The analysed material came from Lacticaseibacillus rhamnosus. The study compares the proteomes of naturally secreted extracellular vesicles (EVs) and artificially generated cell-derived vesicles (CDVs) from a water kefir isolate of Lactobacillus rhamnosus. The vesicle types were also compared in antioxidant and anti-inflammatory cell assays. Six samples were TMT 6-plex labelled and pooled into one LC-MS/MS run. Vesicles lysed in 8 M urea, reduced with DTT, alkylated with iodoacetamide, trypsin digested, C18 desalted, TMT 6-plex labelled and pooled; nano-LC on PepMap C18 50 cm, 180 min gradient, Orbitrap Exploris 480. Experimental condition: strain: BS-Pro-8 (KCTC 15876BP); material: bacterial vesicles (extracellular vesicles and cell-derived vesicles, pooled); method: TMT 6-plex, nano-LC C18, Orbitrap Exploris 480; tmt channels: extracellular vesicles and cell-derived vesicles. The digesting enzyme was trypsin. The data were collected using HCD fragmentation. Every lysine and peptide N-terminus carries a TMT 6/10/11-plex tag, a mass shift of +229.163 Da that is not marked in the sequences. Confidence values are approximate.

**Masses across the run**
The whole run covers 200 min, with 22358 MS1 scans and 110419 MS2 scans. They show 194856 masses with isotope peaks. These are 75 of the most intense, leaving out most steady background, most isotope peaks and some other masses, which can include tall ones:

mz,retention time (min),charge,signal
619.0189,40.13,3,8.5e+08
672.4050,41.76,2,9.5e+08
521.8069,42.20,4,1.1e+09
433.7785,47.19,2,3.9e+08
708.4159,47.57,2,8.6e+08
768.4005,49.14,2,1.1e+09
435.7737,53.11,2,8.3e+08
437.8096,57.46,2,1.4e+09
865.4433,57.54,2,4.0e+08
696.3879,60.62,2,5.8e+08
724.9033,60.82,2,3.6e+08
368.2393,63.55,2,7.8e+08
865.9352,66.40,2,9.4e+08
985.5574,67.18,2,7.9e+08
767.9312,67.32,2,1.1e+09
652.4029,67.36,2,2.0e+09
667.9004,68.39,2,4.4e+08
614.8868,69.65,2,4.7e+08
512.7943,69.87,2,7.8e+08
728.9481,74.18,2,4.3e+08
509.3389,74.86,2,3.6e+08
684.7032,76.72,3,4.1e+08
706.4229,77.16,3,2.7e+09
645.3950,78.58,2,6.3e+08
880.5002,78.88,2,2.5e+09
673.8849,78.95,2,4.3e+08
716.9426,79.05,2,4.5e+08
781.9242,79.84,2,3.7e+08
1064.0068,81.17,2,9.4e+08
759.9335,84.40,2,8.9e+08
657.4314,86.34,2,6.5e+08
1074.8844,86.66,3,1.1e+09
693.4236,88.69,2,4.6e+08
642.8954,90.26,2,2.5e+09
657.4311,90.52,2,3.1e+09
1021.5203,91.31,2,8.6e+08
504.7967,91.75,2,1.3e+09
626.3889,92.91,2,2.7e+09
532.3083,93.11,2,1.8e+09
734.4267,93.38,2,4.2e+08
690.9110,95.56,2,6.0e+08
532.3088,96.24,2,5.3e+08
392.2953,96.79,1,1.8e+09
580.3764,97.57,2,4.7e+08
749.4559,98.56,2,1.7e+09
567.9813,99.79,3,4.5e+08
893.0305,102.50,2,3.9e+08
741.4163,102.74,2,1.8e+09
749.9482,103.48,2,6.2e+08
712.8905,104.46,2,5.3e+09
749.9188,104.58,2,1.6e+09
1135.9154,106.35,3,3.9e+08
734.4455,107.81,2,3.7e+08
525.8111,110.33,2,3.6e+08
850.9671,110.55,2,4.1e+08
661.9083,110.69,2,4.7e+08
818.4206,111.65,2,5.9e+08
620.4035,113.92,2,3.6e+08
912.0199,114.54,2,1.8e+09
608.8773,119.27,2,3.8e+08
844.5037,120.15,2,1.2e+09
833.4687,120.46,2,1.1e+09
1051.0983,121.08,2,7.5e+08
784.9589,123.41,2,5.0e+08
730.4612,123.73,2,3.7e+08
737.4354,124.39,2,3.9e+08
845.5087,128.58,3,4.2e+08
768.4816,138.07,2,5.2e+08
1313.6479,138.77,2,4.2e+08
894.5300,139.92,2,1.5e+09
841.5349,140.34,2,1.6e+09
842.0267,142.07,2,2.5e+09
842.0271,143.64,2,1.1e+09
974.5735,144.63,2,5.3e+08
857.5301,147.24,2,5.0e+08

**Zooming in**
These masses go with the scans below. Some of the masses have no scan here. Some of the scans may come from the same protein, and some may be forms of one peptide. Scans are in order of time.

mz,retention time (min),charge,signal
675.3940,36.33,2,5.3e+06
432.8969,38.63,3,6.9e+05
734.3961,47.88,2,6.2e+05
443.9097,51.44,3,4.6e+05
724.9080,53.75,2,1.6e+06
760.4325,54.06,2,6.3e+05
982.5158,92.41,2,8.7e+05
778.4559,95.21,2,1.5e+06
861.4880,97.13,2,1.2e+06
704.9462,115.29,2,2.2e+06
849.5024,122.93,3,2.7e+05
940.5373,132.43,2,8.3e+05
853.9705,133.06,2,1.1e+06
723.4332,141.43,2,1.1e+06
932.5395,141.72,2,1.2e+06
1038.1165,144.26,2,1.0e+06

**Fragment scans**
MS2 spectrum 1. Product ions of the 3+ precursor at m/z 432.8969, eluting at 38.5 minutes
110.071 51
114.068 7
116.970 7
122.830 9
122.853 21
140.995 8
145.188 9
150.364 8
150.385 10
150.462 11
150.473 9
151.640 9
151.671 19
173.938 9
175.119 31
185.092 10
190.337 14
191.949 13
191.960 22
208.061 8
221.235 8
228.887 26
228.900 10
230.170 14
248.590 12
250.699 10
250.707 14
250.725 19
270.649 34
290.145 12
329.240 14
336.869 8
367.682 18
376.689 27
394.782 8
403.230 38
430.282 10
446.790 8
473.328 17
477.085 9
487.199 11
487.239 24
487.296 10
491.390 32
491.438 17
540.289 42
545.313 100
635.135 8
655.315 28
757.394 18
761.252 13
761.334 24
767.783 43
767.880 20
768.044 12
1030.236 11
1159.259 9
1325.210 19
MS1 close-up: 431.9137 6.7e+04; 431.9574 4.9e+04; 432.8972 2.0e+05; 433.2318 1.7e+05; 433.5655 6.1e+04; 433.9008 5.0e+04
Candidates:
1) VTDPDHLDR: 0.99
Protein: Glutamate--cysteine ligase (H0N82_08650, A0A853J481)
Peaks accounted for:
| m/z | ion |
|---|---|
| 175.119 | y1 |
| 290.145 | y2 |
| 403.230 | y3 |
| 540.289 | y4 |
| 270.649 | y4++ |
| 655.315 | y5 |
| 376.689 | y6++ |
| 329.240 | b1 |
| 430.282 | b2 |
| 545.313 | b3 |
| 757.394 | b5 |
| 367.682 | y6-H2O++ |
| 110.071 | imm(H) |
| 230.170 | tag ion |

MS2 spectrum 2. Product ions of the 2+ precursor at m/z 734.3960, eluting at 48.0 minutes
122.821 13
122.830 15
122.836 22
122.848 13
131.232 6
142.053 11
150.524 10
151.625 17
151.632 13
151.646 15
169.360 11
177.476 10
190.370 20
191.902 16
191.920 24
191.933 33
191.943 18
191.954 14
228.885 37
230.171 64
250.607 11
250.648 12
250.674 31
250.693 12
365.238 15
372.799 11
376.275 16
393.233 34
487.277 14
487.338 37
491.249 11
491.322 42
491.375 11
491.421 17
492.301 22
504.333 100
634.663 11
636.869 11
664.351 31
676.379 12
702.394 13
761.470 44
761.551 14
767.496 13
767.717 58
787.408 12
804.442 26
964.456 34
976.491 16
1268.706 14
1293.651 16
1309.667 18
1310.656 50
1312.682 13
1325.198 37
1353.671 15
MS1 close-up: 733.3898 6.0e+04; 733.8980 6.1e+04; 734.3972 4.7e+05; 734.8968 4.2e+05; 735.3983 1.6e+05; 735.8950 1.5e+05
Candidates:
1) YVGDQGN[Deamidated]GAK: 0.99
Protein: NAD(P)-dependent oxidoreductase (E6L36_00300, A0A508YY13)
Peaks accounted for:
| m/z | ion |
|---|---|
| 376.275 | y1 |
| 504.333 | y3 |
| 676.379 | y5 |
| 804.442 | y6 |
| 976.491 | y8 |
| 393.233 | b1 |
| 492.301 | b2 |
| 664.351 | b4 |
| 964.456 | b7 |
| 787.408 | y6-NH3 |
| 365.238 | a1 |
| 230.171 | tag ion |

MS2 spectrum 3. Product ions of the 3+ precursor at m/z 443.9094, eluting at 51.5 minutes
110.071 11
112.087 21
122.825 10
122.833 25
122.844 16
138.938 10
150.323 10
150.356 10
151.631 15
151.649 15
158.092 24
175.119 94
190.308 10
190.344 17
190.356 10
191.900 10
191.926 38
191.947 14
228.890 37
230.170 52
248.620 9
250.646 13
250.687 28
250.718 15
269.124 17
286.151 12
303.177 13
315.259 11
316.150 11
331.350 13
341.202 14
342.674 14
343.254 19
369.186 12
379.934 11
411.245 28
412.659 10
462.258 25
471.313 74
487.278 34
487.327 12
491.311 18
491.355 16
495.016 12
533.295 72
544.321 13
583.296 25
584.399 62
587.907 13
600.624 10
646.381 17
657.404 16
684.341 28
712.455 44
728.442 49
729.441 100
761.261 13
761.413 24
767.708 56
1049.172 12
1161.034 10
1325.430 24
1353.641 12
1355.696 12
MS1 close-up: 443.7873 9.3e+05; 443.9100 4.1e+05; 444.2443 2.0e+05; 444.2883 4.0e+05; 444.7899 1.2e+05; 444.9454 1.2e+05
Candidates:
1) MTALTGDHVR: 0.85
Protein: NAD(P)-dependent oxidoreductase (E6L36_00300, A0A508YY13)
Peaks accounted for:
| m/z | ion |
|---|---|
| 175.119 | y1 |
| 411.245 | y3 |
| 583.296 | y5 |
| 684.341 | y6 |
| 342.674 | y6++ |
| 462.258 | b2 |
| 533.295 | b3 |
| 646.381 | b4 |
| 158.092 | y1-NH3 |
| 110.071 | imm(H) |
| 112.087 | imm(R-NH3) |
| 230.170 | tag ion |

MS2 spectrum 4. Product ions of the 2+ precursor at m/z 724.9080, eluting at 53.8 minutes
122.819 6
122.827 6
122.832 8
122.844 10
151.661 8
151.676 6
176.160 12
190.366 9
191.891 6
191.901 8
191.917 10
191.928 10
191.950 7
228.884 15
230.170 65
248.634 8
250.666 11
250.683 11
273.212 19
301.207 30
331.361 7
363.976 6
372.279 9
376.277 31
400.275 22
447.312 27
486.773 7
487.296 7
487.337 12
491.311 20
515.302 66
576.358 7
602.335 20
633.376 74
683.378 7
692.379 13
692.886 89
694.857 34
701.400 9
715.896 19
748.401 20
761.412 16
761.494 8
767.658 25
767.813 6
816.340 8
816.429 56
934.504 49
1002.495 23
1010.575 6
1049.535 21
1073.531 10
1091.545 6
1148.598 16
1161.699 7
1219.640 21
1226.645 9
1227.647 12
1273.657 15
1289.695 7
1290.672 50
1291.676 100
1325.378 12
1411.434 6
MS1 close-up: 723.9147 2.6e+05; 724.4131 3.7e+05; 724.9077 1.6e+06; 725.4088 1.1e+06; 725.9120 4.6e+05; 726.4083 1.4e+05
Candidates:
1) AVDSVDGEAK: 0.99
Protein: NAD(P)-dependent oxidoreductase (E6L36_00300, A0A508YY13)
Peaks accounted for:
| m/z | ion |
|---|---|
| 376.277 | y1 |
| 447.312 | y2 |
| 576.358 | y3 |
| 633.376 | y4 |
| 748.401 | y5 |
| 934.504 | y7 |
| 1049.535 | y8 |
| 1148.598 | y9 |
| 301.207 | b1 |
| 400.275 | b2 |
| 515.302 | b3 |
| 602.335 | b4 |
| 701.400 | b5 |
| 816.429 | b6 |
| 1002.495 | b8 |
| 1073.531 | b9 |
| 273.212 | a1 |
| 372.279 | a2 |
| 715.896 | p-H2O++ |
| 230.170 | tag ion |

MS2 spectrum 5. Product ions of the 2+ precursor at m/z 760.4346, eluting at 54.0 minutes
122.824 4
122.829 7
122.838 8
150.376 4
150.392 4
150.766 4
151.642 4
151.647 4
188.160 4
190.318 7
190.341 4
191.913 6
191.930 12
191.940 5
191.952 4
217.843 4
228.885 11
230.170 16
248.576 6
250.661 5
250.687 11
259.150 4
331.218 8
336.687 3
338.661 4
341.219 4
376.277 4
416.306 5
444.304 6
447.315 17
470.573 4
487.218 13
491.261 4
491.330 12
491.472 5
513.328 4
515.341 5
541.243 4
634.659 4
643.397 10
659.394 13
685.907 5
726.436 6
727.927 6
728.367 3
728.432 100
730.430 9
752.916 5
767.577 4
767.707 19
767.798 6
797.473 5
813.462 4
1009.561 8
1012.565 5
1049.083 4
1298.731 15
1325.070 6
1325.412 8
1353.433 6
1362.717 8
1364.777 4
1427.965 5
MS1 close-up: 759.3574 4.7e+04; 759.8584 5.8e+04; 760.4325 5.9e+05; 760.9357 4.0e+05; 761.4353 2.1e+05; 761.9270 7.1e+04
Candidates:
1) TIAQM[Oxidation]APDAK: 0.99
Protein: Glutamate--cysteine ligase (H0N82_08650, A0A853J481)
Peaks accounted for:
| m/z | ion |
|---|---|
| 376.277 | y1 |
| 447.315 | y2 |
| 659.394 | y4 |
| 730.430 | y5 |
| 331.218 | b1 |
| 444.304 | b2 |
| 515.341 | b3 |
| 643.397 | b4 |
| 1012.565 | y8-CH4SO |
| 726.436 | b5-CH4SO |
| 797.473 | b6-CH4SO |
| 1009.561 | b8-CH4SO |
| 416.306 | a2 |
| 728.432 | p-CH4SO++ |
| 230.170 | tag ion |

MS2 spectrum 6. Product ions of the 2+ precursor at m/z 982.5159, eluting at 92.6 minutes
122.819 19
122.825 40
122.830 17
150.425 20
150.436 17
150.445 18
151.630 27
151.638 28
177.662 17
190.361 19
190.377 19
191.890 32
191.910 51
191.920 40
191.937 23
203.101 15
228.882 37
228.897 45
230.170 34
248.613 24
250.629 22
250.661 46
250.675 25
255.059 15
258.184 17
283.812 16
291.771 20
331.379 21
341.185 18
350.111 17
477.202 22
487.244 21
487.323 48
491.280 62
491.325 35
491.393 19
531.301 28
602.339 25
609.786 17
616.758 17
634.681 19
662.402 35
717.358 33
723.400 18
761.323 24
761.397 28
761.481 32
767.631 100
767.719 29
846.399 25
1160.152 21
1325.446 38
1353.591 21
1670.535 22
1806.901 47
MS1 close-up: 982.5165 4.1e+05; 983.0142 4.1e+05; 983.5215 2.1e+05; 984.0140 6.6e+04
Candidates:
1) DSVADEVELDNATK: 0.55
Protein: NAD(P)-dependent oxidoreductase (E6L36_00300, A0A508YY13), if the peptide is right
Peaks accounted for:
| m/z | ion |
|---|---|
| 662.402 | y4 |
| 531.301 | b3 |
| 602.339 | b4 |
| 717.358 | b5 |
| 846.399 | b6 |
| 230.170 | tag ion |

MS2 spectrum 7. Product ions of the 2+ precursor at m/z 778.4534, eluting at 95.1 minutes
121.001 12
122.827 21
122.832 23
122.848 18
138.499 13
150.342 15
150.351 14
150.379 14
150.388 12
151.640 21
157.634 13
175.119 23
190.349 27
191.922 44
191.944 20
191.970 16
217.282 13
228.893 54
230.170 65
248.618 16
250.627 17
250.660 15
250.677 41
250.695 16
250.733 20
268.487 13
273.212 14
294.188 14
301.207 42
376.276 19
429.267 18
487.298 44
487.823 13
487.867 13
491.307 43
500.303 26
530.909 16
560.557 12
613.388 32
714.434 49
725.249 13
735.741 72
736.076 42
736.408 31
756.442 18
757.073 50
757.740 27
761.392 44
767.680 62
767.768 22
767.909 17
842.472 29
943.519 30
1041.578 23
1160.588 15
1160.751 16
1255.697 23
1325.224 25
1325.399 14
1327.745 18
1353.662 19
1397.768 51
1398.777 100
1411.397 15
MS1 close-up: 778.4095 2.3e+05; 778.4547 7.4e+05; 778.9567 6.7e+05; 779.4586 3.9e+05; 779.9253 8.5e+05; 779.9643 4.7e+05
Candidates:
1) AQALTPETVLQR: 0.99
Protein: Glutamate--cysteine ligase (H0N82_08650, A0A853J481)
Peaks accounted for:
| m/z | ion |
|---|---|
| 175.119 | y1 |
| 842.472 | y7 |
| 943.519 | y8 |
| 1255.697 | y11 |
| 301.207 | b1 |
| 429.267 | b2 |
| 500.303 | b3 |
| 613.388 | b4 |
| 714.434 | b5 |
| 1041.578 | b8 |
| 273.212 | a1 |
| 230.170 | tag ion |

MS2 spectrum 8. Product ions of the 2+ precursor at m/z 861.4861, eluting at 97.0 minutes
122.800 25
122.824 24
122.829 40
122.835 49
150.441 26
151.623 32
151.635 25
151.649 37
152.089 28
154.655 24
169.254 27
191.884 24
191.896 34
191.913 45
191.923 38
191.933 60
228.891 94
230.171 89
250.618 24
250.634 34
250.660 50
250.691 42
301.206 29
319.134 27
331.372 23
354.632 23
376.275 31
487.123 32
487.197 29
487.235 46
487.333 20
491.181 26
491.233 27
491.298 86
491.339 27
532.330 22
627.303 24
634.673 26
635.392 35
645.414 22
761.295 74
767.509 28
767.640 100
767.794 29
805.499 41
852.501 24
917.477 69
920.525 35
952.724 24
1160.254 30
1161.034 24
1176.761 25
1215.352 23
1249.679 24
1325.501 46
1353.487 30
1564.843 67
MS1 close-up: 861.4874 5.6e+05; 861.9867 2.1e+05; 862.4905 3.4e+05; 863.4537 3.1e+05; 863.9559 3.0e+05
Candidates:
1) AATSLEDAVTASK: 0.80
Protein: NAD(P)-dependent oxidoreductase (E6L36_00300, A0A508YY13), if the peptide is right
Peaks accounted for:
| m/z | ion |
|---|---|
| 376.275 | y1 |
| 635.392 | y4 |
| 805.499 | y6 |
| 920.525 | y7 |
| 1249.679 | y10 |
| 301.206 | b1 |
| 917.477 | b7 |
| 230.171 | tag ion |

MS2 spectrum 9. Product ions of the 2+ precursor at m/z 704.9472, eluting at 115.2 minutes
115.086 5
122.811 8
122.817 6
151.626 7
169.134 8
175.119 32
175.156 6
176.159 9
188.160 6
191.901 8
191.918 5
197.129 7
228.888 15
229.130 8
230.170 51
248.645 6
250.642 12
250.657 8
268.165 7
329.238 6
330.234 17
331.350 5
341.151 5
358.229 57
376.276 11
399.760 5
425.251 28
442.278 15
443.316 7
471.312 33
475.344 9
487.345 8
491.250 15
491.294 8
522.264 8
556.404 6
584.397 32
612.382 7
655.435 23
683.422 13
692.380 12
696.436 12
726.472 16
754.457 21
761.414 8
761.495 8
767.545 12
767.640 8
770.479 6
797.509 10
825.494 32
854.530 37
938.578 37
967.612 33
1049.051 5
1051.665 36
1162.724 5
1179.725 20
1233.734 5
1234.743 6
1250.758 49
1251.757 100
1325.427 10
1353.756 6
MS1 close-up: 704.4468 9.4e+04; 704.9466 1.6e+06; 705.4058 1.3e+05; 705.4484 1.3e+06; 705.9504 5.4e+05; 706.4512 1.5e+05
Candidates:
1) QLLAAAGIPVAR: 0.99
Protein: Glutamate--cysteine ligase (H0N82_08650, A0A853J481)
Peaks accounted for:
| m/z | ion |
|---|---|
| 175.119 | y1 |
| 442.278 | y4 |
| 612.382 | y6 |
| 683.422 | y7 |
| 754.457 | y8 |
| 825.494 | y9 |
| 938.578 | y10 |
| 1051.665 | y11 |
| 358.229 | b1 |
| 471.312 | b2 |
| 584.397 | b3 |
| 655.435 | b4 |
| 726.472 | b5 |
| 797.509 | b6 |
| 854.530 | b7 |
| 967.612 | b8 |
| 229.130 | y2-NH3 |
| 425.251 | y4-NH3 |
| 330.234 | a1 |
| 443.316 | a2 |
| 556.404 | a3 |
| 696.436 | p-NH3++ |
| 169.134 | PV-CO internal |
| 197.129 | PV internal |
| 268.165 | GIP internal |
| 230.170 | tag ion |

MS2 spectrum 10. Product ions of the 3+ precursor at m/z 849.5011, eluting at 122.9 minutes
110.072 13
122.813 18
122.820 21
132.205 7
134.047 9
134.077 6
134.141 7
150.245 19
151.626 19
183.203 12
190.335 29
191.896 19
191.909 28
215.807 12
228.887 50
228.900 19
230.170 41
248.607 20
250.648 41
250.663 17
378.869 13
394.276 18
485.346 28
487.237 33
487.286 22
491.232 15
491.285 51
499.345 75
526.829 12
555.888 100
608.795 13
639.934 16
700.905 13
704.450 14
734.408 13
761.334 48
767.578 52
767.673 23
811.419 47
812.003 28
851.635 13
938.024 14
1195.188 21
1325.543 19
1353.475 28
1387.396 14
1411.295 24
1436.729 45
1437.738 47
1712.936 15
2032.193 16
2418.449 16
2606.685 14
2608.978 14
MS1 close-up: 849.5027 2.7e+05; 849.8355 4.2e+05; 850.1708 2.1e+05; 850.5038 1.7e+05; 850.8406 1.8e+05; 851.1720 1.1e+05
Candidates:
1) TVKPILPAETNLPQWPQR: 0.90
Protein: Glutamate--cysteine ligase (H0N82_08650, A0A853J481)
Peaks accounted for:
| m/z | ion |
|---|---|
| 811.419 | y6 |
| 1436.729 | y12 |
| 394.276 | b3++ |
| 499.345 | b5++ |
| 555.888 | b6++ |
| 639.934 | b8++ |
| 704.450 | b9++ |
| 812.003 | b11++ |
| 230.170 | tag ion |
| 1437.738 | y12 isotope |

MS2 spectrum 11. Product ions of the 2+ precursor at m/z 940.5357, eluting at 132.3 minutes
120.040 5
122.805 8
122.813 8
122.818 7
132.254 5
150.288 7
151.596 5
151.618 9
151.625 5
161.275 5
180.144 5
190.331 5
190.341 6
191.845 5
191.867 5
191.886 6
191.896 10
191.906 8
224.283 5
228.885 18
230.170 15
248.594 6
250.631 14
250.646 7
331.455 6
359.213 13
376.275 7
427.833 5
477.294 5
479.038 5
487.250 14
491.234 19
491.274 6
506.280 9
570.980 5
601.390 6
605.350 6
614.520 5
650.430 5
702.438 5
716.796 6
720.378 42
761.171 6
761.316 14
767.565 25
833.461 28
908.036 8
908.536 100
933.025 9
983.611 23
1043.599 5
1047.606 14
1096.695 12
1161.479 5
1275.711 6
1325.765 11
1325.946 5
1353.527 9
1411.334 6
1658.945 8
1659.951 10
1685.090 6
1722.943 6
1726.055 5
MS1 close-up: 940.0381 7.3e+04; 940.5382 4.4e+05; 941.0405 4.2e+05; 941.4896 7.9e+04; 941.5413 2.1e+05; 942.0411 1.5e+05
Candidates:
1) EFVDLPIATAAM[Oxidation]K: 0.99
Protein: NAD(P)-dependent oxidoreductase (E6L36_00300, A0A508YY13)
Peaks accounted for:
| m/z | ion |
|---|---|
| 376.275 | y1 |
| 1047.606 | y8 |
| 1275.711 | y10 |
| 359.213 | b1 |
| 506.280 | b2 |
| 605.350 | b3 |
| 720.378 | b4 |
| 833.461 | b5 |
| 1043.599 | b7 |
| 601.390 | y4-CH4SO |
| 702.438 | y5-CH4SO |
| 983.611 | y8-CH4SO |
| 1096.695 | y9-CH4SO |
| 908.536 | p-CH4SO++ |
| 230.170 | tag ion |

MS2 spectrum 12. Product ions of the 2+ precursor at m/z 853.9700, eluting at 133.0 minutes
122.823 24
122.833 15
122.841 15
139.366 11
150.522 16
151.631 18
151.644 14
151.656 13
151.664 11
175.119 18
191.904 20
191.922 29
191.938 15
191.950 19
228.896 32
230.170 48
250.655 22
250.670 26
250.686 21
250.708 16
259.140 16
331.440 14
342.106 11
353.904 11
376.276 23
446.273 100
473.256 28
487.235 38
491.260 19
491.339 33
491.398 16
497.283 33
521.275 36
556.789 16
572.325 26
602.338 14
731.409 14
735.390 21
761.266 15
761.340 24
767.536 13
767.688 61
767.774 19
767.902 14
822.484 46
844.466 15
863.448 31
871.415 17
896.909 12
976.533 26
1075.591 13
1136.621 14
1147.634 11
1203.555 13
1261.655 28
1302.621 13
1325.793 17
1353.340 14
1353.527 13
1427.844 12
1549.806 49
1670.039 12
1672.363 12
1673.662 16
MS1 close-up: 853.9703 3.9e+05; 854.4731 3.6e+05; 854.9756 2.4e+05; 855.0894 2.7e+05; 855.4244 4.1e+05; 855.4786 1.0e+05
Candidates:
1) NEVYQLVADGLTR: 0.99
Protein: Glutamate--cysteine ligase (H0N82_08650, A0A853J481)
Peaks accounted for:
| m/z | ion |
|---|---|
| 175.119 | y1 |
| 446.273 | y4 |
| 731.409 | y7 |
| 473.256 | b2 |
| 572.325 | b3 |
| 735.390 | b4 |
| 863.448 | b5 |
| 976.533 | b6 |
| 1075.591 | b7 |
| 1261.655 | b9 |
| 259.140 | y2-NH3 |
| 230.170 | tag ion |

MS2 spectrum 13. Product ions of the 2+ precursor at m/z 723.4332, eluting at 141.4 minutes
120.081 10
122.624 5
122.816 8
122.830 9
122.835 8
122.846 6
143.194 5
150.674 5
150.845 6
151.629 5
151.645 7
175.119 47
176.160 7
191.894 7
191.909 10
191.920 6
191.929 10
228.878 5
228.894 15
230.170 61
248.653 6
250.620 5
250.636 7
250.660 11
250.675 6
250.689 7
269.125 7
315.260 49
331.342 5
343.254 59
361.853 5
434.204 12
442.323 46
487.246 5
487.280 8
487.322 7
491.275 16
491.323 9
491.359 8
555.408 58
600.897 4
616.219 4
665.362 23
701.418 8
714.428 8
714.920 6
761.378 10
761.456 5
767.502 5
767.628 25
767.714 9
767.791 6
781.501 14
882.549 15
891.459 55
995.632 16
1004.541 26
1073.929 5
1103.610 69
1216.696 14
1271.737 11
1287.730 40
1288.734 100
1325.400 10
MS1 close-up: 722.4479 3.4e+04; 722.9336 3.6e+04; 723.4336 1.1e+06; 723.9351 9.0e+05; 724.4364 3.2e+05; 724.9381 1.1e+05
Candidates:
1) IVLPETLFER: 0.50
2) LVLPETLFER: 0.50
Protein: Glutamate--cysteine ligase (H0N82_08650, A0A853J481)
Peaks accounted for (top candidate):
| m/z | ion |
|---|---|
| 175.119 | y1 |
| 665.362 | y5 |
| 891.459 | y7 |
| 1004.541 | y8 |
| 1103.610 | y9 |
| 343.254 | b1 |
| 442.323 | b2 |
| 555.408 | b3 |
| 781.501 | b5 |
| 882.549 | b6 |
| 995.632 | b7 |
| 1271.737 | b9 |
| 434.204 | y3-NH3 |
| 315.260 | a1 |
| 714.428 | p-H2O++ |
| 714.920 | p-NH3++ |
| 120.081 | imm(F) |
| 230.170 | tag ion |

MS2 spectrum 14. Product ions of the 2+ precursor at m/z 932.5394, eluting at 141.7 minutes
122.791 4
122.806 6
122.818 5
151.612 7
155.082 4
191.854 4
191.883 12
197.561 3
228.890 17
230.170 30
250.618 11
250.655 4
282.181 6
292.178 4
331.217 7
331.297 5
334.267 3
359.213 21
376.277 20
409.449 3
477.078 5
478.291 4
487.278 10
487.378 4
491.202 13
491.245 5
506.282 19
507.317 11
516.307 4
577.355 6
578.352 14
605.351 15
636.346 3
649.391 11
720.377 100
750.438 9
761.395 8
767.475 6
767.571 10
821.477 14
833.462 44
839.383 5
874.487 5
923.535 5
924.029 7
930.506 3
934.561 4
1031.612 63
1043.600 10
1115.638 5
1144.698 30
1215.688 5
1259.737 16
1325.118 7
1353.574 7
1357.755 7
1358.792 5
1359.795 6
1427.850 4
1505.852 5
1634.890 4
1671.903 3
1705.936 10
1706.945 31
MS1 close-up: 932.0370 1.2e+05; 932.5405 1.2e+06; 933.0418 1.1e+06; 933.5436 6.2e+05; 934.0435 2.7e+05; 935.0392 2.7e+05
Against scan 11, this peptide measures about 15.99 Da lighter. Recurring here: scan 11's b1, b2, b3, b4, b5, b7 and y1. Shifted by that mass: that scan's y8 to 1031.612.
Candidates:
1) EFVDLPIATAAMK: 0.99
Protein: NAD(P)-dependent oxidoreductase (E6L36_00300, A0A508YY13)
Peaks accounted for:
| m/z | ion |
|---|---|
| 376.277 | y1 |
| 507.317 | y2 |
| 578.352 | y3 |
| 649.391 | y4 |
| 750.438 | y5 |
| 821.477 | y6 |
| 934.561 | y7 |
| 1031.612 | y8 |
| 516.307 | y8++ |
| 1144.698 | y9 |
| 1358.792 | y11 |
| 1505.852 | y12 |
| 359.213 | b1 |
| 506.282 | b2 |
| 605.351 | b3 |
| 720.377 | b4 |
| 833.462 | b5 |
| 930.506 | b6 |
| 1043.600 | b7 |
| 1215.688 | b9 |
| 1357.755 | b11 |
| 331.217 | a1 |
| 478.291 | a2 |
| 577.355 | a3 |
| 923.535 | p-H2O++ |
| 924.029 | p-NH3++ |
| 282.181 | PIA internal |
| 230.170 | tag ion |
| 1359.795 | y11 isotope |

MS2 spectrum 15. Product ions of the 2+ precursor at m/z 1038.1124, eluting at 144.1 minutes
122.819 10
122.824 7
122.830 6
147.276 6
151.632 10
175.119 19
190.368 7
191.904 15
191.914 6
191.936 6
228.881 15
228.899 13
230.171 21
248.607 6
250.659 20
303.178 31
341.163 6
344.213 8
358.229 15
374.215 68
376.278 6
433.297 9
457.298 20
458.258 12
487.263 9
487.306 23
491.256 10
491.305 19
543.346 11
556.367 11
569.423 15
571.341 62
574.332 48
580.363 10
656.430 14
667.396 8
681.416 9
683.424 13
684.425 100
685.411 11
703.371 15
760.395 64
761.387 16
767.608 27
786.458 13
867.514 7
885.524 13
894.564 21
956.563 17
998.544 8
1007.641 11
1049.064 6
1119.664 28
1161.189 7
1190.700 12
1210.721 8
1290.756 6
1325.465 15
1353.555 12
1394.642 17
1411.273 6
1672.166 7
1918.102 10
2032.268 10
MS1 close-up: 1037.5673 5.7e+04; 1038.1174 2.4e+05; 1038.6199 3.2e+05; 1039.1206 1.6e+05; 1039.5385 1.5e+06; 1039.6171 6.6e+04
Candidates:
1) QVVETVAPVLETFGK: 0.99
Protein: NAD(P)-dependent oxidoreductase (E6L36_00300, A0A508YY13)
Peaks accounted for:
| m/z | ion |
|---|---|
| 376.278 | y1 |
| 433.297 | y2 |
| 580.363 | y3 |
| 681.416 | y4 |
| 1119.664 | y8 |
| 1190.700 | y9 |
| 358.229 | b1 |
| 457.298 | b2 |
| 556.367 | b3 |
| 685.411 | b4 |
| 786.458 | b5 |
| 885.524 | b6 |
| 956.563 | b7 |
| 667.396 | b4-H2O |
| 867.514 | b6-H2O |
| 230.171 | tag ion |

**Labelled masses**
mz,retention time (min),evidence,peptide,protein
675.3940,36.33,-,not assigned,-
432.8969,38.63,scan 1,VTDPDHLDR,Glutamate--cysteine ligase (A0A853J481)
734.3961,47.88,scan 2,YVGDQGN[Deamidated]GAK,NAD(P)-dependent oxidoreductase (A0A508YY13)
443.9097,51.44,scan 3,MTALTGDHVR,NAD(P)-dependent oxidoreductase (A0A508YY13)
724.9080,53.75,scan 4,AVDSVDGEAK,NAD(P)-dependent oxidoreductase (A0A508YY13)
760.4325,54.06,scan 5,TIAQM[Oxidation]APDAK,Glutamate--cysteine ligase (A0A853J481)
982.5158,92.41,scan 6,DSVADEVELDNATK (uncertain),"NAD(P)-dependent oxidoreductase (A0A508YY13), if the peptide is right"
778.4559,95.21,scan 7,AQALTPETVLQR,Glutamate--cysteine ligase (A0A853J481)
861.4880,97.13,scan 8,AATSLEDAVTASK (uncertain),"NAD(P)-dependent oxidoreductase (A0A508YY13), if the peptide is right"
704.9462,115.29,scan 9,QLLAAAGIPVAR,Glutamate--cysteine ligase (A0A853J481)
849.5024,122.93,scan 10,TVKPILPAETNLPQWPQR,Glutamate--cysteine ligase (A0A853J481)
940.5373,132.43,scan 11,EFVDLPIATAAM[Oxidation]K,NAD(P)-dependent oxidoreductase (A0A508YY13)
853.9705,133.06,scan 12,NEVYQLVADGLTR,Glutamate--cysteine ligase (A0A853J481)
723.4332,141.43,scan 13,IVLPETLFER (I or L uncertain),Glutamate--cysteine ligase (A0A853J481)
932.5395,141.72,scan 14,EFVDLPIATAAMK,NAD(P)-dependent oxidoreductase (A0A508YY13)
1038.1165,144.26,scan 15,QVVETVAPVLETFGK,NAD(P)-dependent oxidoreductase (A0A508YY13)

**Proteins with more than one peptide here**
- Scans 1, 5, 7, 9, 10, 12 and 13: 7 peptides of Glutamate--cysteine ligase (H0N82_08650, A0A853J481). These scans cover residues 28-45, 108-117, 136-148, 182-190, 247-256, 400-411 and 540-551 of its 654 residues.
- Scans 2, 3, 4, 11, 14 and 15: 5 peptides of NAD(P)-dependent oxidoreductase (E6L36_00300, A0A508YY13). These scans cover residues 36-45, 142-156, 159-168, 242-254 and 259-268 of its 284 residues. Scans 6 and 8 may belong here too.